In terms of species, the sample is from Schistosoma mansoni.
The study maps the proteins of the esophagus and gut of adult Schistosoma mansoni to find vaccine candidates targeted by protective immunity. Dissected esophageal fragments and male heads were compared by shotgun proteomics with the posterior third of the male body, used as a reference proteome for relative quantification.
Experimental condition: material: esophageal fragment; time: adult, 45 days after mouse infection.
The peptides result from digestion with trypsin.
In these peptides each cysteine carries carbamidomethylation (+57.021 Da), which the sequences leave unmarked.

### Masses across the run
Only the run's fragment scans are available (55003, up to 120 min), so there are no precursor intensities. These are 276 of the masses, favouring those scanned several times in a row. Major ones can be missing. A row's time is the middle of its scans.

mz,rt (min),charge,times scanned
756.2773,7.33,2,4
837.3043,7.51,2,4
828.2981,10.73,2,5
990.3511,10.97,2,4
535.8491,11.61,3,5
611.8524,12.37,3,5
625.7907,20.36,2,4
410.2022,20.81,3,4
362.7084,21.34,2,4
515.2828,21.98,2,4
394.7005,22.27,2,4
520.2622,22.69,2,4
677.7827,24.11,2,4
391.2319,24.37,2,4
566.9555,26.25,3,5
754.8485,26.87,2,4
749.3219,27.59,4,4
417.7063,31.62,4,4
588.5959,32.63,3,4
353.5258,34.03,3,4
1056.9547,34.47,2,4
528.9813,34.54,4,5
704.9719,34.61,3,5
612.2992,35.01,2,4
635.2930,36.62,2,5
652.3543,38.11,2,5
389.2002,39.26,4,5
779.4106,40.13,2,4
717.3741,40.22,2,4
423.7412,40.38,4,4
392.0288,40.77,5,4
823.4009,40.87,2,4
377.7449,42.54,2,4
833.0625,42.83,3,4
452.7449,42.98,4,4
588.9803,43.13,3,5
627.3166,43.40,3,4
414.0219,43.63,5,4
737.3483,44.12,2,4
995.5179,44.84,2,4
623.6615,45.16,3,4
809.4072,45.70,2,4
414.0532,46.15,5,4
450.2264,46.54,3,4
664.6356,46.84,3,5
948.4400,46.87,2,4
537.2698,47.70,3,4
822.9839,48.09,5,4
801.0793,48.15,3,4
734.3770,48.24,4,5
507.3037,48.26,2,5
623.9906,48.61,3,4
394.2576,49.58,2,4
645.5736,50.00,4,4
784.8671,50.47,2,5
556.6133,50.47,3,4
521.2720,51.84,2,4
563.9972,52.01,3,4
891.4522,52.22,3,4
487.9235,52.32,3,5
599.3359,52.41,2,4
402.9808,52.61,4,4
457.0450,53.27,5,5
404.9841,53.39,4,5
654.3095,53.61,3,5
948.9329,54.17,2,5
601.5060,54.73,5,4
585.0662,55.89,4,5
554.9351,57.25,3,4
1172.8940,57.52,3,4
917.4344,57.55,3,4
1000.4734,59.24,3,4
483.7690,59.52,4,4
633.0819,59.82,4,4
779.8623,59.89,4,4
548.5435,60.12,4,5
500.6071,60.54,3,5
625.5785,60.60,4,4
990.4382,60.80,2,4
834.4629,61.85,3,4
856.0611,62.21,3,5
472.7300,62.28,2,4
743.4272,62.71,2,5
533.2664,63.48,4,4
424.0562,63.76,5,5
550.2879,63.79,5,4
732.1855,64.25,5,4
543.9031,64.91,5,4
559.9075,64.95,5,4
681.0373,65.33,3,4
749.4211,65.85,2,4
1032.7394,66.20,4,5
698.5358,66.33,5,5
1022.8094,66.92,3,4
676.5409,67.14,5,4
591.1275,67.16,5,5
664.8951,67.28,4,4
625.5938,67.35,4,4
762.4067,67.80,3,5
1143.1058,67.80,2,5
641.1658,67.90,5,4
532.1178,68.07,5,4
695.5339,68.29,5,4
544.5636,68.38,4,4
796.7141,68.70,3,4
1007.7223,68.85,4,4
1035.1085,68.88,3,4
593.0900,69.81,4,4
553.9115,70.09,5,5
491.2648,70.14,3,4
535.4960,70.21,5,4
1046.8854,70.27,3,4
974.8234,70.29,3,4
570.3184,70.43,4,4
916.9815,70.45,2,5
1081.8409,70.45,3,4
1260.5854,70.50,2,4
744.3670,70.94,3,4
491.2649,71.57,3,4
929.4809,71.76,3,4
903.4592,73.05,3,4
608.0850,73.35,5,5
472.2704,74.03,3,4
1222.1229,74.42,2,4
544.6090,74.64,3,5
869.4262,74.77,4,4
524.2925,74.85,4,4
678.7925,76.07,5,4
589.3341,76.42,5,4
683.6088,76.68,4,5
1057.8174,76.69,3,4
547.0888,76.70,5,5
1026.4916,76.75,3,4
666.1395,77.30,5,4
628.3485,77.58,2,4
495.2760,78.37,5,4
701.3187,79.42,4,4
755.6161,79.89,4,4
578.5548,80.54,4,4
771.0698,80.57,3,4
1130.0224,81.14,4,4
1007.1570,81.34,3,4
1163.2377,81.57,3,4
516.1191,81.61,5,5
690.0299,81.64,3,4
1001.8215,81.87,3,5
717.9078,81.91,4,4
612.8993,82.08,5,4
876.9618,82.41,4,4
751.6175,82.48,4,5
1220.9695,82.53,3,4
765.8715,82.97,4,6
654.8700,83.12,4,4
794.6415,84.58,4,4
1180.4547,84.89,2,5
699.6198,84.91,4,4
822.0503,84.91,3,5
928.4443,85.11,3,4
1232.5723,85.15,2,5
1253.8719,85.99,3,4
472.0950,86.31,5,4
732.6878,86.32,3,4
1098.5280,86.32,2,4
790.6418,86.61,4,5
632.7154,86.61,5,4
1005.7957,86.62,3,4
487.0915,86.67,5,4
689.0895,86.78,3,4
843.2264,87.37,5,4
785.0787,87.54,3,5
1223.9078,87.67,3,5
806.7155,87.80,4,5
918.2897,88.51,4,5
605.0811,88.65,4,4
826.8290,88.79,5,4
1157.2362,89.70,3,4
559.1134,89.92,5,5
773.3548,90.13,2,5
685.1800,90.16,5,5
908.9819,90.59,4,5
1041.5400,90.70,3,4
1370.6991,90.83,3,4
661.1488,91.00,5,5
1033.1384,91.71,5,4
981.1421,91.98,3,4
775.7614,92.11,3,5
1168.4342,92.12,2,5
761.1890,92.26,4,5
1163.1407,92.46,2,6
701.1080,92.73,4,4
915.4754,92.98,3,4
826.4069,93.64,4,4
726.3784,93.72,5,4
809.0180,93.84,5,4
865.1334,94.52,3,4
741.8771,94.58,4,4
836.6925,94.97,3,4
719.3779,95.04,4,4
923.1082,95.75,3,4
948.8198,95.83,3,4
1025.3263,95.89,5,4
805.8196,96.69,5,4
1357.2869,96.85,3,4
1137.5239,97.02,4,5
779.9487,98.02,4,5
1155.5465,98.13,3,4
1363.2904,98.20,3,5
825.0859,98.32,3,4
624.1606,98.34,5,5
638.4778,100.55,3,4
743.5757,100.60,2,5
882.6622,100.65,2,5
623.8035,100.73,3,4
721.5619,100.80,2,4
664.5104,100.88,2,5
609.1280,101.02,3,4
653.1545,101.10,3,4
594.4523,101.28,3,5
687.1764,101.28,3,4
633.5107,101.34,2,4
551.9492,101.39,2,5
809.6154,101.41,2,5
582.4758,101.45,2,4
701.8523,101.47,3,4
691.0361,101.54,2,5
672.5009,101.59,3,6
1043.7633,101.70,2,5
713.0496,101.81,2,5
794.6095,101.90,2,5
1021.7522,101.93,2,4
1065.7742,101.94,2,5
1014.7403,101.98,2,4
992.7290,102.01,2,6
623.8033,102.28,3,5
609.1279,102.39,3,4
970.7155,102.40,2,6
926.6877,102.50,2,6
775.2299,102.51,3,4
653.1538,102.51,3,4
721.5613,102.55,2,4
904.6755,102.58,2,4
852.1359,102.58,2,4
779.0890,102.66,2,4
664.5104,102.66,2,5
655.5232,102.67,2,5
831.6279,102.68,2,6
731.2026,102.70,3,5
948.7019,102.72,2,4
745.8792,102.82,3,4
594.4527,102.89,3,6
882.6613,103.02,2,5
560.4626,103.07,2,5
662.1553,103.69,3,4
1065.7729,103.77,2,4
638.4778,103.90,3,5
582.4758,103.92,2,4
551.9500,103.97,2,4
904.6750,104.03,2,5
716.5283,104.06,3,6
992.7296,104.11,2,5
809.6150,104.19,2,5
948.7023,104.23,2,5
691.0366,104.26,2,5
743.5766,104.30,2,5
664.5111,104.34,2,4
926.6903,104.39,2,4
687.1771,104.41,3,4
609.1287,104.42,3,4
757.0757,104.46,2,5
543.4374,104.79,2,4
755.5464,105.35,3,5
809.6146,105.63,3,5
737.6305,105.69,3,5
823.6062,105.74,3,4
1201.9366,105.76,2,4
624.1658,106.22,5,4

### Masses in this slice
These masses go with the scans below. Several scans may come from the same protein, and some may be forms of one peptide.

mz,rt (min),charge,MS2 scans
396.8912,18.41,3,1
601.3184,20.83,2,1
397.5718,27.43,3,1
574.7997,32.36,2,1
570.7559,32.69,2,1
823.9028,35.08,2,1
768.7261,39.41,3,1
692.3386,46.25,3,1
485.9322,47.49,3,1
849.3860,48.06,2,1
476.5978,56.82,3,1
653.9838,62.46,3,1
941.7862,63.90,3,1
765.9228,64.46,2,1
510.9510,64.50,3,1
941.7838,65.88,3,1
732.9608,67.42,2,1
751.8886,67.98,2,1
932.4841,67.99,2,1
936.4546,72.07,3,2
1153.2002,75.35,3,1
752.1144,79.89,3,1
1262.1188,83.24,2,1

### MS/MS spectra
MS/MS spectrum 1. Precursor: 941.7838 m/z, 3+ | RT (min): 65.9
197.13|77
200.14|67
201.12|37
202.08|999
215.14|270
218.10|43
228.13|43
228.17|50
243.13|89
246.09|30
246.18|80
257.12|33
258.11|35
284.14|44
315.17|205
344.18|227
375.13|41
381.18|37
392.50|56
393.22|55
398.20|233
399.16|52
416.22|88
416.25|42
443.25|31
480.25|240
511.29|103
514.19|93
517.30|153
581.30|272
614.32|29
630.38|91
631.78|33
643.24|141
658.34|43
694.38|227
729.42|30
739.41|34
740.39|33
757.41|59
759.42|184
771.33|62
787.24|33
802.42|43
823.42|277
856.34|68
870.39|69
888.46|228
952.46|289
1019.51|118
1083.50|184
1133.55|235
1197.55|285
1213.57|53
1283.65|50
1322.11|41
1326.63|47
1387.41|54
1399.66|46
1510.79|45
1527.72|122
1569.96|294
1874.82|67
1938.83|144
Fragment ions:
y2+: 246.18
y3+: 393.22
y4+: 480.25
y5+: 581.30
y6+: 694.38
y7+: 823.42
y8+: 952.46
y9+: 1083.50
y10+: 1197.55
y16+: 1938.83
b2+: 202.08
b3+: 315.17
b4+: 416.22
b6+: 658.34
b7+: 757.41
b8++: 443.25
b11+: 1283.65
b13+: 1527.72
y2-H2O+: 228.17
y4-CH4SO+: 416.25
y5-CH4SO+: 517.30
y6-CH4SO+: 630.38
y7-CH4SO+: 759.42
y8-CH4SO+: 888.46
y9-CH4SO+: 1019.51
y10-CH4SO+: 1133.55
b4-H2O+: 398.20
b5-H2O+: 511.29
b7-H2O+: 739.41
b7-NH3+: 740.39
internal-IT-H2O: 197.13
internal-NI-CO: 200.14
internal-IT: 215.14
internal-NM-CO: 218.10
internal-NI: 228.13
internal-LE: 243.13
internal-NM: 246.09
internal-PW: 284.14
internal-TLE: 344.18
internal-NME: 375.13
internal-PWD: 399.16
internal-PWDD: 514.19
internal-PWDDE: 643.24
Call: SNITLEVKPWDDEVNMEELTSM(+15.99)VK
Reliability: 99%
Next best: none in contention
Source protein: Putative elongation factor-1 beta,delta (A0A3Q0KBP0)

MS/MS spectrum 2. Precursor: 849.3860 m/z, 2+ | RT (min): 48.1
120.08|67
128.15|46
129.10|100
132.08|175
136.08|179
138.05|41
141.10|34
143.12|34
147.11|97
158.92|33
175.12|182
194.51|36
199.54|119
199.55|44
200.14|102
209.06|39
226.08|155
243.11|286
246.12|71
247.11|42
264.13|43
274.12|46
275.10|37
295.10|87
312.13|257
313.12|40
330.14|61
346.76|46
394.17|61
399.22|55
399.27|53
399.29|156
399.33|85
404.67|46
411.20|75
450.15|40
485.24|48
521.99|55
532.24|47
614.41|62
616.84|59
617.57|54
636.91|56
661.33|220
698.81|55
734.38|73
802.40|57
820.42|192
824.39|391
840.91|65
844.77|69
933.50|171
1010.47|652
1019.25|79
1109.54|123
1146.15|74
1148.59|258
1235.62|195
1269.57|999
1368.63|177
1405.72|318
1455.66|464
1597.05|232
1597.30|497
Fragment ions:
y1+: 175.12
y6+: 661.33
y7+: 824.39
y8+: 1010.47
y9+: 1109.54
y10+: 1269.57
y11+: 1368.63
y12+: 1455.66
b2+: 243.11
b3+: 330.14
b2-NH3+: 226.08
b3-H2O+: 312.13
b3-NH3+: 313.12
b4-H2O+: 411.20
immonium Y: 136.08
Call: NQSVCVWYSVNGER
Reliability: 99%
Next best: none in contention
Source protein: Eukaryotic translation initiation factor 3 subunit I (A0A3Q0KBV4)
Likely also present: QYGLSSQLSLETSQR, 2+, precursor 848.93. Ions: y7+ 820.42, y8+ 933.50, y10+ 1148.59, y11+ 1235.62, y13+ 1405.72

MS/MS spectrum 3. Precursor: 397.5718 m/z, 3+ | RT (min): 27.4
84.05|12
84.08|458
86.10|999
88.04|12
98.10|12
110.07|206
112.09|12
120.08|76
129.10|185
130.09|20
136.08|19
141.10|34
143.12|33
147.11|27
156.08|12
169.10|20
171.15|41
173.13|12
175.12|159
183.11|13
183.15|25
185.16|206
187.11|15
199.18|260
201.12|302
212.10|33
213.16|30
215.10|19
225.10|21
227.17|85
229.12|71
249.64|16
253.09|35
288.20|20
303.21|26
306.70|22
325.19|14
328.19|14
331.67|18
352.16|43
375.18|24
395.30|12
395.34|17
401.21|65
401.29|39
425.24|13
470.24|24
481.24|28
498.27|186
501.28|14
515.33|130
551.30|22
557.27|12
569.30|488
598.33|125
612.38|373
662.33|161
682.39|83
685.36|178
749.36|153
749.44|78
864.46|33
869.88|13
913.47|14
Fragment ions:
y1+: 175.12
y2+: 288.20
y3+: 401.29
y4+: 515.33
y5+: 612.38
y5++: 306.70
y6+: 749.44
y7+: 864.46
b4-NH3+: 425.24
internal-PNI: 325.19
internal-VDH: 352.16
immonium K-NH3: 84.08
immonium L/I: 86.10
immonium D: 88.04
immonium H: 110.07
immonium R-NH3: 112.09
Call: KVVDHPNIIR
Reliability: 99%
Next best: none in contention
Source protein: phosphorylase kinase (G4V683)

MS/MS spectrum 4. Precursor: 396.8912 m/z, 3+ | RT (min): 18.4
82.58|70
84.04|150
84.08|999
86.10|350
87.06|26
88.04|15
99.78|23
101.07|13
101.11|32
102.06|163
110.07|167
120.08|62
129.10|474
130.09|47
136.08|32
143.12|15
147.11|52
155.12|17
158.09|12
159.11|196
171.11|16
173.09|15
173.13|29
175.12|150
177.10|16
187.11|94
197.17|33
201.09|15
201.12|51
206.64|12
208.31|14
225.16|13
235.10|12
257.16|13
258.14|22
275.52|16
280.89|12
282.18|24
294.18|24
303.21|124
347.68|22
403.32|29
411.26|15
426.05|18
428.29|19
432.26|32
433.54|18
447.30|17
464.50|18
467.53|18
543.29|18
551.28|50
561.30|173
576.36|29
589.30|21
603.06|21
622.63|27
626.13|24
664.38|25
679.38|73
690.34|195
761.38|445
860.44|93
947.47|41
Fragment ions:
y1+: 175.12
y2+: 303.21
y3+: 432.26
y4+: 561.30
y5+: 690.34
y6+: 761.38
y7+: 860.44
y8+: 947.47
b4+: 428.29
y1-NH3+: 158.09
y4-H2O+: 543.29
b2-NH3+: 225.16
b4-NH3+: 411.26
a1+: 101.11
internal-SVA: 258.14
immonium E-H2O: 84.04
immonium K-NH3: 84.08
immonium L/I: 86.10
immonium E: 102.06
Call: KLSVAEEEKR
Reliability: 99%
Next best: none in contention
Source protein: Bicaudal D-like protein (G4V630)

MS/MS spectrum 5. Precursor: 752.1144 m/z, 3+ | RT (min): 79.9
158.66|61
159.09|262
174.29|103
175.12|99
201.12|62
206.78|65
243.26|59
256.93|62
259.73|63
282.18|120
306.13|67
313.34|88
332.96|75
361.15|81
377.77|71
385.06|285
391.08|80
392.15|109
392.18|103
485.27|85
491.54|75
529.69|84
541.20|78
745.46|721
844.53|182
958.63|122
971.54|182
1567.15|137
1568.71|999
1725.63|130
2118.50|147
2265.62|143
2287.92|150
Fragment ions:
y7+: 745.46
y8+: 844.53
b5+: 485.27
b3-NH3+: 282.18
immonium W: 159.09
Call: GIKADGLLWGASKLVPIAFGIK
Reliability: 60%
Next best: none in contention
Source protein: Putative elongation factor-1 beta,delta (A0A3Q0KBP0), if the peptide is right

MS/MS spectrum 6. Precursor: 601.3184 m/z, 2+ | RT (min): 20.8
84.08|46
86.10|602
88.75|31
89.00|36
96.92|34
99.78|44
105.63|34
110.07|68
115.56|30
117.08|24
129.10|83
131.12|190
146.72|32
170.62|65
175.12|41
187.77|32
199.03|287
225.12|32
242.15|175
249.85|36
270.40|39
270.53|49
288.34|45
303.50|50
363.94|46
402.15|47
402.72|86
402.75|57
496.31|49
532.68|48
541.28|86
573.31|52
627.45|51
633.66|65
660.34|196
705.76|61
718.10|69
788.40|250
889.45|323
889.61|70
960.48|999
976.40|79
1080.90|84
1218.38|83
Fragment ions:
y1+: 175.12
y5+: 573.31
y6+: 660.34
y8+: 788.40
y9+: 889.45
y10+: 960.48
b2+: 242.15
b2-NH3+: 225.12
immonium L/I: 86.10
Call: IQATGASVQNGR
Reliability: 99%
Next best: none in contention
Source protein: PPM-type phosphatase domain-containing protein (A0A5K4F0L3)

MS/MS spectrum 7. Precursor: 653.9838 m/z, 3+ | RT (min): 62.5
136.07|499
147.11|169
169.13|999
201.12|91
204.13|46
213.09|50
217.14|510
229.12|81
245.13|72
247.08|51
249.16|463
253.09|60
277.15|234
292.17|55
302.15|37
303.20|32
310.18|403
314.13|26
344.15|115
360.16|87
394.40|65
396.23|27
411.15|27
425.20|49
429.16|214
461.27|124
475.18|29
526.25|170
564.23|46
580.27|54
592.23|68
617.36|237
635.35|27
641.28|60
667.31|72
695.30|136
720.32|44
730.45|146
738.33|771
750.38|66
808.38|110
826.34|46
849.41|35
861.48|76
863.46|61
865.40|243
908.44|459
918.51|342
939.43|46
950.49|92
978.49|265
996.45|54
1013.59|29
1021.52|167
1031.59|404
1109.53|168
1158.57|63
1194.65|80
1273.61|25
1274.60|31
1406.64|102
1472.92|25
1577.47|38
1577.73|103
Fragment ions:
y1+: 147.11
y2+: 310.18
y3+: 425.20
y4+: 526.25
y5+: 641.28
y6+: 738.33
y8+: 908.44
y9+: 1021.52
y10+: 1158.57
y11+: 1273.61
b2+: 245.13
b3+: 360.16
b8+: 939.43
b10+: 1109.53
y2-H2O+: 292.17
y6-H2O+: 720.32
y15-H2O++: 849.41
a2+: 217.14
internal-PDT: 314.13
internal-DLD: 344.15
internal-PDTD: 429.16
internal-MDLD: 475.18
internal-PDTDY: 592.23
immonium Y: 136.07
Call: LMDLDVDHLGIPDTDYK
Reliability: 99%
Next best: none in contention
Source protein: DNA sliding clamp PCNA (A0A3Q0KFE4)
Likely also present: IYLGMLGVGTVGK, 2+, precursor 654.37. Ions: y2+ 204.13, b2+ 277.15, y3+ 303.20, y5+ 461.27, y7+ 617.36, y8+ 730.45, y9+ 861.48, y10+ 918.51, y11+ 1031.59, y12+ 1194.65

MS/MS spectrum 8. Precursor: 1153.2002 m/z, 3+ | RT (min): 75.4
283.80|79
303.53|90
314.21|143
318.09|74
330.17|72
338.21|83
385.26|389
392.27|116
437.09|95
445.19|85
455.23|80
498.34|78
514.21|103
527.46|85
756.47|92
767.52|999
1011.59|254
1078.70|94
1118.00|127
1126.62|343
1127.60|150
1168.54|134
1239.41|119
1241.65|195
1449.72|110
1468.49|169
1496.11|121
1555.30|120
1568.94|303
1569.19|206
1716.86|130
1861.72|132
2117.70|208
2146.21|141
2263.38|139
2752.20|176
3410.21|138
Fragment ions:
y3+: 385.26
y4+: 498.34
y6+: 767.52
y8+: 1011.59
y9+: 1126.62
y10+: 1241.65
y18++: 1118.00
y19++: 1168.54
b3+: 314.21
internal-DDS: 318.09
internal-LTD: 330.17
internal-LTDD: 445.19
Call: SLLTDDSINYTPFNFEDEDDDEDIRIPIR
Reliability: 90%
Next best: none in contention
Source protein: phosphorylase kinase (G4V683)

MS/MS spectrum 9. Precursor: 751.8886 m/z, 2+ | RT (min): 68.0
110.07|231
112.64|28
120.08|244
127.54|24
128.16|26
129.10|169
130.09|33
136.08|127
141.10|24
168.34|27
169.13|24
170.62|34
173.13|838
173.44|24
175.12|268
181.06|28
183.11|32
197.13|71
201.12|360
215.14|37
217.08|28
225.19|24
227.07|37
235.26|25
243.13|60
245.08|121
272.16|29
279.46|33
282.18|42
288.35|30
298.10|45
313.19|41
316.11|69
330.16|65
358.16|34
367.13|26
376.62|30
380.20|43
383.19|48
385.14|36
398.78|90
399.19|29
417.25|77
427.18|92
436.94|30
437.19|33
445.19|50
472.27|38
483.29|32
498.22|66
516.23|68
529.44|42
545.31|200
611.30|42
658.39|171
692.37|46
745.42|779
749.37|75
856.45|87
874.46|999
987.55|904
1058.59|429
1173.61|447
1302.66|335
Fragment ions:
y1+: 175.12
y3+: 417.25
y4+: 545.31
y5+: 658.39
y6+: 745.42
y7+: 874.46
y8+: 987.55
y9+: 1058.59
y10+: 1173.61
y11+: 1302.66
b2+: 201.12
b3+: 330.16
b4+: 445.19
b5+: 516.23
y7-H2O+: 856.45
b2-H2O+: 183.11
b4-H2O+: 427.18
b5-H2O+: 498.22
b6-H2O+: 611.30
a2+: 173.13
internal-LE-CO: 215.14
internal-ES: 217.08
internal-ED-H2O: 227.07
internal-LE: 243.13
internal-ED: 245.08
internal-EDA-H2O: 298.10
internal-EDA: 316.11
internal-LED: 358.16
Call: SLEDALESLQIER
Reliability: 99%
Next best: none in contention
Source protein: Bicaudal D-like protein (G4V630)

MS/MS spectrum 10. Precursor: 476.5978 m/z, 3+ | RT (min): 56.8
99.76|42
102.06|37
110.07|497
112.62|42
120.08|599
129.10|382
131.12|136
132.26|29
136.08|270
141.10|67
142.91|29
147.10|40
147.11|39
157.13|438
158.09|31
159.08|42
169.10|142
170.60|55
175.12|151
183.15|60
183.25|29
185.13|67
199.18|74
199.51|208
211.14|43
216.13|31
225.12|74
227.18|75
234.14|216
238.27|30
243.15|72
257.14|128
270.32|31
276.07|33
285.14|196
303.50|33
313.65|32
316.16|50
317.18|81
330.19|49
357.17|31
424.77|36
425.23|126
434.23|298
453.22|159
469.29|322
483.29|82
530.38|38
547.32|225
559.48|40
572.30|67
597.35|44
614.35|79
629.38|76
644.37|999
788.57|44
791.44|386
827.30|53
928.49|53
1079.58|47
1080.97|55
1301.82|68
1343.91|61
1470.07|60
Fragment ions:
y1+: 175.12
y4+: 434.23
y5+: 547.32
y6+: 644.37
y7+: 791.44
y8+: 928.49
b2+: 185.13
y1-NH3+: 158.09
a2+: 157.13
internal-PA-CO: 141.10
internal-GT: 159.08
internal-PA: 169.10
internal-LP-CO: 183.15
internal-LP: 211.14
internal-FH-CO: 257.14
internal-FH: 285.14
internal-PAF: 316.16
internal-PAFH: 453.22
immonium H: 110.07
immonium F: 120.08
Call: ALPAFHFPLGTTR
Reliability: 99%
Next best: none in contention
Source protein: Phosphatase 2a regulatory subunit-related (A0A3Q0KJ13)

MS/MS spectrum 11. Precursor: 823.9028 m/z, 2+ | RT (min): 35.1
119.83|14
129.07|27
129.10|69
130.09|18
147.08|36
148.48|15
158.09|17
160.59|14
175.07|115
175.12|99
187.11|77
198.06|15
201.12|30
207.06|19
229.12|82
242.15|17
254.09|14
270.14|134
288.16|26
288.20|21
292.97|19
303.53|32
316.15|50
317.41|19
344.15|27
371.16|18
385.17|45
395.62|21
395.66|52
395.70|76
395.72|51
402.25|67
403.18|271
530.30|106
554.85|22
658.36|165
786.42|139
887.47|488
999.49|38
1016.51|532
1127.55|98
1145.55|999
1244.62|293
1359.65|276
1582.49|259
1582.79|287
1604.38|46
Fragment ions:
y1+: 175.12
y2+: 288.20
y3+: 402.25
y4+: 530.30
y5+: 658.36
y6+: 786.42
y7+: 887.47
y8+: 1016.51
y9+: 1145.55
y10+: 1244.62
y11+: 1359.65
b2+: 175.07
b3+: 288.16
b4+: 403.18
y1-NH3+: 158.09
y8-NH3+: 999.49
y9-H2O+: 1127.55
b3-H2O+: 270.14
b4-H2O+: 385.17
a2+: 147.08
internal-SL: 201.12
internal-LD: 229.12
internal-SLD: 316.15
internal-DVE: 344.15
Call: SSLDVEETQQQNLR
Reliability: 99%
Next best: none in contention
Source protein: Bicaudal D-like protein (G4V630)

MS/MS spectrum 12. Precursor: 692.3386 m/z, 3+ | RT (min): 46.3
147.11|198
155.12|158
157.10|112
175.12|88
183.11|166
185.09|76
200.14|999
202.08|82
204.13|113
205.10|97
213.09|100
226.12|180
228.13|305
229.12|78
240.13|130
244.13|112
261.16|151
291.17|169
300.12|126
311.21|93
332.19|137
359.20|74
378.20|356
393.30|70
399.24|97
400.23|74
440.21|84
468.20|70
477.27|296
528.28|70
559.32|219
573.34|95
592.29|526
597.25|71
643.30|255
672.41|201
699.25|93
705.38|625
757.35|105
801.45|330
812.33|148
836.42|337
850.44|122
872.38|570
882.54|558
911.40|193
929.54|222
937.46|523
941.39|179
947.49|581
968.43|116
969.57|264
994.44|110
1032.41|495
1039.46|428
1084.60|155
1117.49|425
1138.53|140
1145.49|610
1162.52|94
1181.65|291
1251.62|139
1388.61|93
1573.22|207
Fragment ions:
y1+: 147.11
y2+: 204.13
y3+: 291.17
y4+: 378.20
y5+: 477.27
y6+: 592.29
y7+: 705.38
y8+: 836.42
y9+: 937.46
y13+: 1251.62
b2+: 228.13
b8+: 911.40
b9+: 968.43
b10+: 1039.46
b11+: 1138.53
a2+: 200.14
internal-ICGH: 468.20
Call: NIICGHESGAVTMIDVSSGK
Reliability: 90%
Next best: none in contention
Source protein: Eukaryotic translation initiation factor 3 subunit I (A0A3Q0KBV4)
Likely also present: SNPDSPIISISPR, 2+, precursor 691.87. Ions: y1+ 175.12, b2+ 202.08, y3+ 359.20, y5+ 559.32, y6+ 672.41, y8+ 882.54, y9+ 969.57, y10+ 1084.60, y11+ 1181.65

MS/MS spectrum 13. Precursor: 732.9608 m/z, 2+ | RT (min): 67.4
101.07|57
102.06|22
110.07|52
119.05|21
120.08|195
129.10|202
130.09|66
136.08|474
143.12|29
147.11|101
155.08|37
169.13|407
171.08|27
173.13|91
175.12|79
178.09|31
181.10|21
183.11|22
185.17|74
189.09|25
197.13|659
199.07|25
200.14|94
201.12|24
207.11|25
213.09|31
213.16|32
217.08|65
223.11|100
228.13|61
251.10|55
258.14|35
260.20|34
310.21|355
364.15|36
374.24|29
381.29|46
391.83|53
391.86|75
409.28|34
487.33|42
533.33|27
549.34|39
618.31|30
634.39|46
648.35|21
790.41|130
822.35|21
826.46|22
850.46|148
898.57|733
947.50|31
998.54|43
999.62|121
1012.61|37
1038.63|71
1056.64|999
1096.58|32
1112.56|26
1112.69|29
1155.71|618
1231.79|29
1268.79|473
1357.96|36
Fragment ions:
y1+: 175.12
y8+: 898.57
y9+: 999.62
y10+: 1056.64
y11+: 1155.71
y12+: 1268.79
b2+: 197.13
b3+: 310.21
b4+: 409.28
y10-H2O+: 1038.63
b6-H2O+: 549.34
a2+: 169.13
a4+: 381.29
internal-SL-CO: 173.13
internal-SL-H2O: 183.11
internal-VL-CO: 185.17
internal-SL: 201.12
internal-VL: 213.16
internal-VGT: 258.14
Call: PVLVGTPSLILISR
Reliability: 90%
Next best: none in contention
Source protein: Phosphatase 2a regulatory subunit-related (A0A3Q0KJ13)

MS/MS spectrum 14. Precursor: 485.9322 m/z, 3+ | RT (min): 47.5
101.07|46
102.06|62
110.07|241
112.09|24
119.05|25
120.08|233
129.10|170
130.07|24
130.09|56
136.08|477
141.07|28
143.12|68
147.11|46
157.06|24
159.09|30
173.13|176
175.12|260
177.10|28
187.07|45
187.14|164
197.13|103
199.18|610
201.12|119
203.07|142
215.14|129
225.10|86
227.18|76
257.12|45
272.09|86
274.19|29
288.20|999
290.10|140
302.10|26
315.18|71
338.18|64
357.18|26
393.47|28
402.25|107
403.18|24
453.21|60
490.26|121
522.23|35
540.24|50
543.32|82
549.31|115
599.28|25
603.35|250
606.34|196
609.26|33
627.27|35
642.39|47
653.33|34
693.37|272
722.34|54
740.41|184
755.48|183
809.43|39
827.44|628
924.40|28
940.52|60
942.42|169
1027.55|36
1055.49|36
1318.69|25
Fragment ions:
y1+: 175.12
y2+: 288.20
y4+: 490.26
y5+: 603.35
y7+: 827.44
y8+: 940.52
y9+: 1027.55
b2+: 227.18
y7-H2O+: 809.43
a2+: 199.18
internal-IS-CO: 173.13
internal-IS: 201.12
internal-SD: 203.07
internal-SH: 225.10
internal-SDS-H2O: 272.09
internal-SDS: 290.10
internal-ISH: 338.18
internal-ISDS: 403.18
internal-HLSD: 453.21
immonium H: 110.07
immonium R-NH3: 112.09
Call: IISDSISHLSDLR
Reliability: 99%
Next best: none in contention
Source protein: Bicaudal D-like protein (G4V630)
Likely also present: ELADDGYSGFQVR, 3+, precursor 486.23. Ions: y2+ 274.19, y3+ 402.25, y4+ 549.31, y5+ 606.34, y6+ 693.37

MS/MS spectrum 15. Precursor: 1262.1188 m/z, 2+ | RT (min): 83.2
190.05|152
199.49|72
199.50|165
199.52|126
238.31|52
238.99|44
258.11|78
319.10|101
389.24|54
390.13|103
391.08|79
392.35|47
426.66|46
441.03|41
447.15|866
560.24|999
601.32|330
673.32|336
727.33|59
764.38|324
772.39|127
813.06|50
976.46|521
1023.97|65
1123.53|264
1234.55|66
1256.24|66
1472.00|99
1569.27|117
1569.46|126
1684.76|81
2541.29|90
Fragment ions:
y3+: 389.24
y5+: 601.32
y6+: 764.38
y8+: 976.46
y9+: 1123.53
b1+: 190.05
b2+: 319.10
b3+: 390.13
b4+: 447.15
b5+: 560.24
b6+: 673.32
b7+: 772.39
y10-NH3+: 1234.55
internal-EAG: 258.11
Call: (+42.01)-M(+15.99)EAGLLVSAQTLQFPDYPDIEK
Reliability: 99%
Next best: none in contention
Source protein: Putative elongation factor-1 beta,delta (A0A3Q0KBP0)

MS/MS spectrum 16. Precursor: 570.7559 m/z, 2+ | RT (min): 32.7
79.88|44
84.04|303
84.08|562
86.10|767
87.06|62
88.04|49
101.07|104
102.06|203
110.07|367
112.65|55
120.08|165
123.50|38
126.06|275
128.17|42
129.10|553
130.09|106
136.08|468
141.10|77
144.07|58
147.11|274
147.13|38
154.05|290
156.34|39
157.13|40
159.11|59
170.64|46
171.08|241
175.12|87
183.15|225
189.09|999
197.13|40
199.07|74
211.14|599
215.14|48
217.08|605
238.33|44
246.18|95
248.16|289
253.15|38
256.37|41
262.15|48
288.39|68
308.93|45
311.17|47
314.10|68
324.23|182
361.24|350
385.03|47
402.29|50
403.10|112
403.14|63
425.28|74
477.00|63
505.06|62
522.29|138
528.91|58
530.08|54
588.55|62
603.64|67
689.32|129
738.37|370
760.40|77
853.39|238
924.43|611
Fragment ions:
y1+: 147.11
y2+: 246.18
y4+: 522.29
y6+: 738.37
y7+: 853.39
y8+: 924.43
b2+: 217.08
b4+: 403.14
y1-H2O+: 129.10
y1-NH3+: 130.09
b2-H2O+: 199.07
a2+: 189.09
immonium E-H2O: 84.04
immonium K-NH3: 84.08
immonium D: 88.04
immonium E: 102.06
immonium F: 120.08
Call: SEADSEFEVK
Reliability: 99%
Next best: none in contention
Source protein: Bicaudal D-like protein (G4V630)

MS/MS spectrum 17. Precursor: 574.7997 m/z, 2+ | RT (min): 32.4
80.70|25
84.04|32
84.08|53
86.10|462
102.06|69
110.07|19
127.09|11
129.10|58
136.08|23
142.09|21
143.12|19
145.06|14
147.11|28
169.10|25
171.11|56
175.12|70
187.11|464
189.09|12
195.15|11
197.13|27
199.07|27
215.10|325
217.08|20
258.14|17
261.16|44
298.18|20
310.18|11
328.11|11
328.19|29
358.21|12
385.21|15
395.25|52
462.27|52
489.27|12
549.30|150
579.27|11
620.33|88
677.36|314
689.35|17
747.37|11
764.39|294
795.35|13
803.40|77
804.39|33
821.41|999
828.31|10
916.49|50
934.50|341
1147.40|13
Fragment ions:
y1+: 175.12
y4+: 462.27
y5+: 549.30
y6+: 620.33
y7+: 677.36
y8+: 764.39
y9+: 821.41
y10+: 934.50
b2+: 215.10
b3+: 328.19
b4+: 385.21
y3-NH3+: 358.21
y8-NH3+: 747.37
y9-H2O+: 803.40
y9-NH3+: 804.39
y10-H2O+: 916.49
b3-H2O+: 310.18
a2+: 187.11
internal-LG-CO: 143.12
internal-GS: 145.06
internal-LG: 171.11
internal-ST: 189.09
internal-LGS: 258.14
immonium L/I: 86.10
Call: DVLGSGASSTVR
Reliability: 99%
Next best: none in contention
Source protein: phosphorylase kinase (G4V683)

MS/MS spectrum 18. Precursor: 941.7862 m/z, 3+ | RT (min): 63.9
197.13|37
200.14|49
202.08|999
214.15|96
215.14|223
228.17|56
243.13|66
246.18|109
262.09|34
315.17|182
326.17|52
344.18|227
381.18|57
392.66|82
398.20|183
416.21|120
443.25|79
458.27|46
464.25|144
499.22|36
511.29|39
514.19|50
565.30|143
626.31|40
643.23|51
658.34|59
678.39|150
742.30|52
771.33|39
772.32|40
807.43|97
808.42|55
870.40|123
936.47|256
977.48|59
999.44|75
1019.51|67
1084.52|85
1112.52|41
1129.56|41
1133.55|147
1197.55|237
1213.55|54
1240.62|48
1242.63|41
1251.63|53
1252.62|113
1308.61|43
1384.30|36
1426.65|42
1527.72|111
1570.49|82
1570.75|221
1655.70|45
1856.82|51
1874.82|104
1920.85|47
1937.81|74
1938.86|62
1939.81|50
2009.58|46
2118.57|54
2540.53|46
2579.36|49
The same precursor as scan 1, but 2 min earlier. A modification may sit on another residue here, which would move the fragments between the two sites. Recurring here: that scan's b2+, b3+, b4+, b6+, b13+, y2+, y10+ and y16+.
Fragment ions:
y2+: 246.18
y4+: 464.25
y5+: 565.30
y6+: 678.39
y7+: 807.43
y8+: 936.47
y10+: 1197.55
y14+: 1655.70
y16+: 1938.86
b2+: 202.08
b3+: 315.17
b4+: 416.21
b6+: 658.34
b13+: 1527.72
y2-H2O+: 228.17
y9-CH4SO+: 1019.51
y10-CH4SO+: 1133.55
y16-H2O+: 1920.85
b4-H2O+: 398.20
b5-H2O+: 511.29
internal-IT-H2O: 197.13
internal-IT: 215.14
internal-LE: 243.13
internal-NM(+15.99): 262.09
internal-TLE-H2O: 326.17
internal-TLE: 344.18
internal-TLEV: 443.25
internal-PWDD: 514.19
internal-PWDDE: 643.23
internal-PWDDEV: 742.30
Call: SNITLEVKPWDDEVNM(+15.99)EELTSMVK
Reliability: 99%
Next best: none in contention
Source protein: Putative elongation factor-1 beta,delta (A0A3Q0KBP0)

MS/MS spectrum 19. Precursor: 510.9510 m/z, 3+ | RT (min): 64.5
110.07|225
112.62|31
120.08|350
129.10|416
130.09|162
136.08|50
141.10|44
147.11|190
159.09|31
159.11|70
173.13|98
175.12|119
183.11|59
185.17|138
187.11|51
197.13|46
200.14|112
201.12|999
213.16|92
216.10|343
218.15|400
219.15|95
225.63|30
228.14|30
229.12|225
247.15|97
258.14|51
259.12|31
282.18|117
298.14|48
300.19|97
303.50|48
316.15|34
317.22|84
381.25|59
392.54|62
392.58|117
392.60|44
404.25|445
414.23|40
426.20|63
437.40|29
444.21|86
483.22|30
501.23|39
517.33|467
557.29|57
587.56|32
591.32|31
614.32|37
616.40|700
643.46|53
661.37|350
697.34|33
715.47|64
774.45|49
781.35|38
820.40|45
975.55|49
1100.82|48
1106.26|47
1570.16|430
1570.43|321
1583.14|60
Fragment ions:
y1+: 147.11
y2+: 218.15
y3+: 317.22
y3++: 159.11
y4+: 404.25
y5+: 517.33
y6+: 616.40
y7+: 715.47
b2+: 229.12
b3+: 316.15
b4+: 444.21
b5+: 557.29
b6+: 614.32
y1-H2O+: 129.10
y1-NH3+: 130.09
y2-H2O+: 200.14
y3-NH3+: 300.19
b3-H2O+: 298.14
b4-H2O+: 426.20
a2+: 201.12
internal-VI-CO: 185.17
internal-SV: 187.11
internal-VI: 213.16
internal-SQ: 216.10
internal-SVA: 258.14
Call: DLSQIGDSVVISVAK
Reliability: 99%
Next best: none in contention
Source protein: DNA sliding clamp PCNA (A0A3Q0KFE4)

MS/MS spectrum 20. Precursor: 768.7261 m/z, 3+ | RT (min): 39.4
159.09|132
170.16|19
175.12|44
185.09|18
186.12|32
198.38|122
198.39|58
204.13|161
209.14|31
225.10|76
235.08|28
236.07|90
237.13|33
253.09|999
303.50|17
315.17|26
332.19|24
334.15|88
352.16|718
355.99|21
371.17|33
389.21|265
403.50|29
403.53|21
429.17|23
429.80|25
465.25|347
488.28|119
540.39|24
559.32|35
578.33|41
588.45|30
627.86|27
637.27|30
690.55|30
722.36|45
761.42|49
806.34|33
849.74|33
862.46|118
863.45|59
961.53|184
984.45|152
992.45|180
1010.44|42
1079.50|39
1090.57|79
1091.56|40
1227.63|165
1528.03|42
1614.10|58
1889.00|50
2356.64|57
Fragment ions:
y2+: 204.13
y3+: 332.19
y4+: 389.21
y5+: 488.28
y6+: 559.32
y8+: 761.42
y9+: 862.46
y10+: 961.53
y11+: 1090.57
y12+: 1227.63
b2+: 253.09
b3+: 352.16
b4+: 465.25
b5+: 578.33
y2-H2O+: 186.12
y3-NH3+: 315.17
b2-H2O+: 235.08
b3-H2O+: 334.15
a2+: 225.10
internal-HV-CO: 209.14
internal-HV: 237.13
Call: DHVLLGGGQEAHEVTTTAVGQGK
Reliability: 99%
Next best: none in contention
Source protein: Eukaryotic translation initiation factor 3 subunit I (A0A3Q0KBV4)

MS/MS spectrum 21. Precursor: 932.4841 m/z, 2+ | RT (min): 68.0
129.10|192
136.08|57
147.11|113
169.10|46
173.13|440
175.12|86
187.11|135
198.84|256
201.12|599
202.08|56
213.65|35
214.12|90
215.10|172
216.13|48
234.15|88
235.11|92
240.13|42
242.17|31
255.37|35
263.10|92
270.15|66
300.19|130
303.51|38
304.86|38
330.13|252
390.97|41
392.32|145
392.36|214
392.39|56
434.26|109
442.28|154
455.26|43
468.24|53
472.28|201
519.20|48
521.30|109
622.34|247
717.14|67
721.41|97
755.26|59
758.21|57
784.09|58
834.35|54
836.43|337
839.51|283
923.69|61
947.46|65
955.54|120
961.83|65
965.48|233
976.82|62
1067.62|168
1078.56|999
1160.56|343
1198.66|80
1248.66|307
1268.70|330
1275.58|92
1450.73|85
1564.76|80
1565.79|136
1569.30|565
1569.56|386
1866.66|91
Fragment ions:
y1+: 147.11
y2+: 234.15
y4+: 434.26
y5+: 521.30
y6+: 622.34
y7+: 721.41
y8+: 836.43
y9+: 965.48
y10+: 1078.56
y12+: 1248.66
y14+: 1450.73
y15+: 1564.76
b2+: 201.12
b3+: 300.19
y1-H2O+: 129.10
y2-H2O+: 216.13
y9-H2O+: 947.46
a2+: 173.13
internal-NS: 202.08
internal-VN: 214.12
Call: SLVNSDGILEDVTSSISK
Reliability: 99%
Next best: none in contention
Source protein: Phosphatase 2a regulatory subunit-related (A0A3Q0KJ13)
Likely also present: DVDFLDPNDFNTPVEK, 2+, precursor 932.93. Ions: b2+ 215.10, b3+ 330.13, y4+ 472.28, y10+ 1160.56, y11+ 1275.58

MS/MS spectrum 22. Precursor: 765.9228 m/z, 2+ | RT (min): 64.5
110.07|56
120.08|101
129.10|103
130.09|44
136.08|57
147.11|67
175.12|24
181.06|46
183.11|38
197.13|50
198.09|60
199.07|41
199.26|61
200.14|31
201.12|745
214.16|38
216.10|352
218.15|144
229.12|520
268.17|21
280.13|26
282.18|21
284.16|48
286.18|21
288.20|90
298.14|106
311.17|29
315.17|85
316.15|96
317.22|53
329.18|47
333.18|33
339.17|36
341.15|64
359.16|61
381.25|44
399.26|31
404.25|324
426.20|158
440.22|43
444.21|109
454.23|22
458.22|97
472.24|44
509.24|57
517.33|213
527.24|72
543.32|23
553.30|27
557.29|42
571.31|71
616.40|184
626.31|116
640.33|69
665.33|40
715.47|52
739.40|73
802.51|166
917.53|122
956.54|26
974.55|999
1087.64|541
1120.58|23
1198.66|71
Same neutral mass as scan 19, at another charge and at about the same time. Shared peaks include scan 19's b5+, y1+, y2+, y3+, y4+, y5+, y6+ and y7+.
Fragment ions:
y1+: 147.11
y2+: 218.15
y3+: 317.22
y4+: 404.25
y5+: 517.33
y6+: 616.40
y7+: 715.47
y8+: 802.51
y9+: 917.53
y10+: 974.55
y11+: 1087.64
b2+: 229.12
b3+: 316.15
b4+: 444.21
b5+: 557.29
y1-H2O+: 129.10
y1-NH3+: 130.09
y2-H2O+: 200.14
y10-H2O+: 956.54
y12-NH3+: 1198.66
b3-H2O+: 298.14
b4-H2O+: 426.20
a2+: 201.12
internal-SQ-H2O: 198.09
internal-SQ: 216.10
internal-SVV-H2O: 268.17
internal-SVV: 286.18
internal-LSQ-H2O: 311.17
internal-LSQ: 329.18
internal-GDSV: 359.16
internal-SVVI: 399.26
Call: DLSQIGDSVVISVAK
Reliability: 99%
Next best: none in contention
Source protein: DNA sliding clamp PCNA (A0A3Q0KFE4)

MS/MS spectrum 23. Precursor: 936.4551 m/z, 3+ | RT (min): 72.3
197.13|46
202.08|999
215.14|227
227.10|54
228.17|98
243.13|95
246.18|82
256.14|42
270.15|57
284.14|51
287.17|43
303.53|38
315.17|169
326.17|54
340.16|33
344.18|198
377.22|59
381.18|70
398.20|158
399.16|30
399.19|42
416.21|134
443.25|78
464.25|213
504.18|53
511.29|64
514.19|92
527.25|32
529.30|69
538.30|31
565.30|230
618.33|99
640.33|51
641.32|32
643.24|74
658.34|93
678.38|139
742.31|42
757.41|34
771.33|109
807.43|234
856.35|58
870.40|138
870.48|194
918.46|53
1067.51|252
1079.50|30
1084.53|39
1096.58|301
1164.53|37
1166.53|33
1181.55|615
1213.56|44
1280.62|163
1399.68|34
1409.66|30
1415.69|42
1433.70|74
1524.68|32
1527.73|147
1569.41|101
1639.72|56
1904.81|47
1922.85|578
Relative to scan 1, the neutral mass is about 15.99 Da lighter. Shared peaks include scan 1's b2+, b3+, b4+, b6+, b7+, b8++, b13+ and y2+. Shifted by that mass: scan 1's y3+ to 377.22, y4+ to 464.25, y5+ to 565.30, y6+ to 678.38, y7+ to 807.43.
Fragment ions:
y2+: 246.18
y3+: 377.22
y4+: 464.25
y5+: 565.30
y6+: 678.38
y7+: 807.43
y9+: 1067.51
y10+: 1181.55
y11+: 1280.62
y12+: 1409.66
y13+: 1524.68
y14+: 1639.72
y16+: 1922.85
b2+: 202.08
b3+: 315.17
b4+: 416.21
b5+: 529.30
b6+: 658.34
b7+: 757.41
b8++: 443.25
b13+: 1527.73
y2-H2O+: 228.17
y8-H2O+: 918.46
y10-NH3+: 1164.53
b4-H2O+: 398.20
b4-NH3+: 399.19
b5-H2O+: 511.29
b6-H2O+: 640.33
b6-NH3+: 641.32
a3+: 287.17
internal-IT-H2O: 197.13
internal-IT: 215.14
internal-LE: 243.13
internal-PW-CO: 256.14
internal-PW: 284.14
internal-TLE-H2O: 326.17
internal-TLE: 344.18
internal-PWD: 399.16
internal-NMEE: 504.18
internal-PWDD: 514.19
internal-PWDDE: 643.24
internal-PWDDEV: 742.31
Call: SNITLEVKPWDDEVNMEELTSMVK
Reliability: 99%
Next best: none in contention
Source protein: Putative elongation factor-1 beta,delta (A0A3Q0KBP0)

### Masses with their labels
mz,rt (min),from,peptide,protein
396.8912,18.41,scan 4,KLSVAEEEKR,Bicaudal D-like protein (G4V630)
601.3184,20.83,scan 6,IQATGASVQNGR,PPM-type phosphatase domain-containing protein (A0A5K4F0L3)
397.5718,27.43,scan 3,KVVDHPNIIR,phosphorylase kinase (G4V683)
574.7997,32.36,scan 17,DVLGSGASSTVR,phosphorylase kinase (G4V683)
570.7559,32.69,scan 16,SEADSEFEVK,Bicaudal D-like protein (G4V630)
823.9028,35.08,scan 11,SSLDVEETQQQNLR,Bicaudal D-like protein (G4V630)
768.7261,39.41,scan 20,DHVLLGGGQEAHEVTTTAVGQGK,Eukaryotic translation initiation factor 3 subunit I (A0A3Q0KBV4)
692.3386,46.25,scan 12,NIICGHESGAVTMIDVSSGK,Eukaryotic translation initiation factor 3 subunit I (A0A3Q0KBV4)
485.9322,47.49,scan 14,IISDSISHLSDLR,Bicaudal D-like protein (G4V630)
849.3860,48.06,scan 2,NQSVCVWYSVNGER,Eukaryotic translation initiation factor 3 subunit I (A0A3Q0KBV4)
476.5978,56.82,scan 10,ALPAFHFPLGTTR,Phosphatase 2a regulatory subunit-related (A0A3Q0KJ13)
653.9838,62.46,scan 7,LMDLDVDHLGIPDTDYK,DNA sliding clamp PCNA (A0A3Q0KFE4)
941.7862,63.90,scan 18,SNITLEVKPWDDEVNM(+15.99)EELTSMVK,"Putative elongation factor-1 beta,delta (A0A3Q0KBP0)"
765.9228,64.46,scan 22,DLSQIGDSVVISVAK,DNA sliding clamp PCNA (A0A3Q0KFE4)
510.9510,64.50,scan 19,DLSQIGDSVVISVAK,DNA sliding clamp PCNA (A0A3Q0KFE4)
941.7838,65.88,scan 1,SNITLEVKPWDDEVNMEELTSM(+15.99)VK,"Putative elongation factor-1 beta,delta (A0A3Q0KBP0)"
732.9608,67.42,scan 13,PVLVGTPSLILISR,Phosphatase 2a regulatory subunit-related (A0A3Q0KJ13)
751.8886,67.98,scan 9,SLEDALESLQIER,Bicaudal D-like protein (G4V630)
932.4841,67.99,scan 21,SLVNSDGILEDVTSSISK,Phosphatase 2a regulatory subunit-related (A0A3Q0KJ13)
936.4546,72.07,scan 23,SNITLEVKPWDDEVNMEELTSMVK,"Putative elongation factor-1 beta,delta (A0A3Q0KBP0)"
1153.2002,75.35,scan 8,SLLTDDSINYTPFNFEDEDDDEDIRIPIR,phosphorylase kinase (G4V683)
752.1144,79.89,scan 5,GIKADGLLWGASKLVPIAFGIK (uncertain),"Putative elongation factor-1 beta,delta (A0A3Q0KBP0), if the peptide is right"
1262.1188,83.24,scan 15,(+42.01)-M(+15.99)EAGLLVSAQTLQFPDYPDIEK,"Putative elongation factor-1 beta,delta (A0A3Q0KBP0)"

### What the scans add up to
- Scans 1, 15, 18 and 23: 2 peptides of Putative elongation factor-1 beta,delta (A0A3Q0KBP0). These scans cover residues 1-22 and 154-177 of its 239 residues. Scan 5 may belong here too.
- Scans 2, 12 and 20: 3 peptides of Eukaryotic translation initiation factor 3 subunit I (A0A3Q0KBV4). These scans cover residues 31-44, 161-180 and 243-265 of its 327 residues.
- Scans 3, 8 and 17: 3 peptides of phosphorylase kinase (G4V683). These scans cover residues 29-40, 81-90 and 395-423 of its 426 residues.
- Scans 4, 9, 11, 14 and 16: 5 peptides of Bicaudal D-like protein (G4V630). These scans cover residues 225-237, 251-263, 385-394, 660-673 and 762-771 of its 910 residues.
- Scans 7, 19 and 22: 2 peptides of DNA sliding clamp PCNA (A0A3Q0KFE4). These scans cover residues 118-134 and 150-164 of its 260 residues.
- Scans 10, 13 and 21: 3 peptides of Phosphatase 2a regulatory subunit-related (A0A3Q0KJ13). These scans cover residues 2-15, 421-438 and 476-488 of its 988 residues.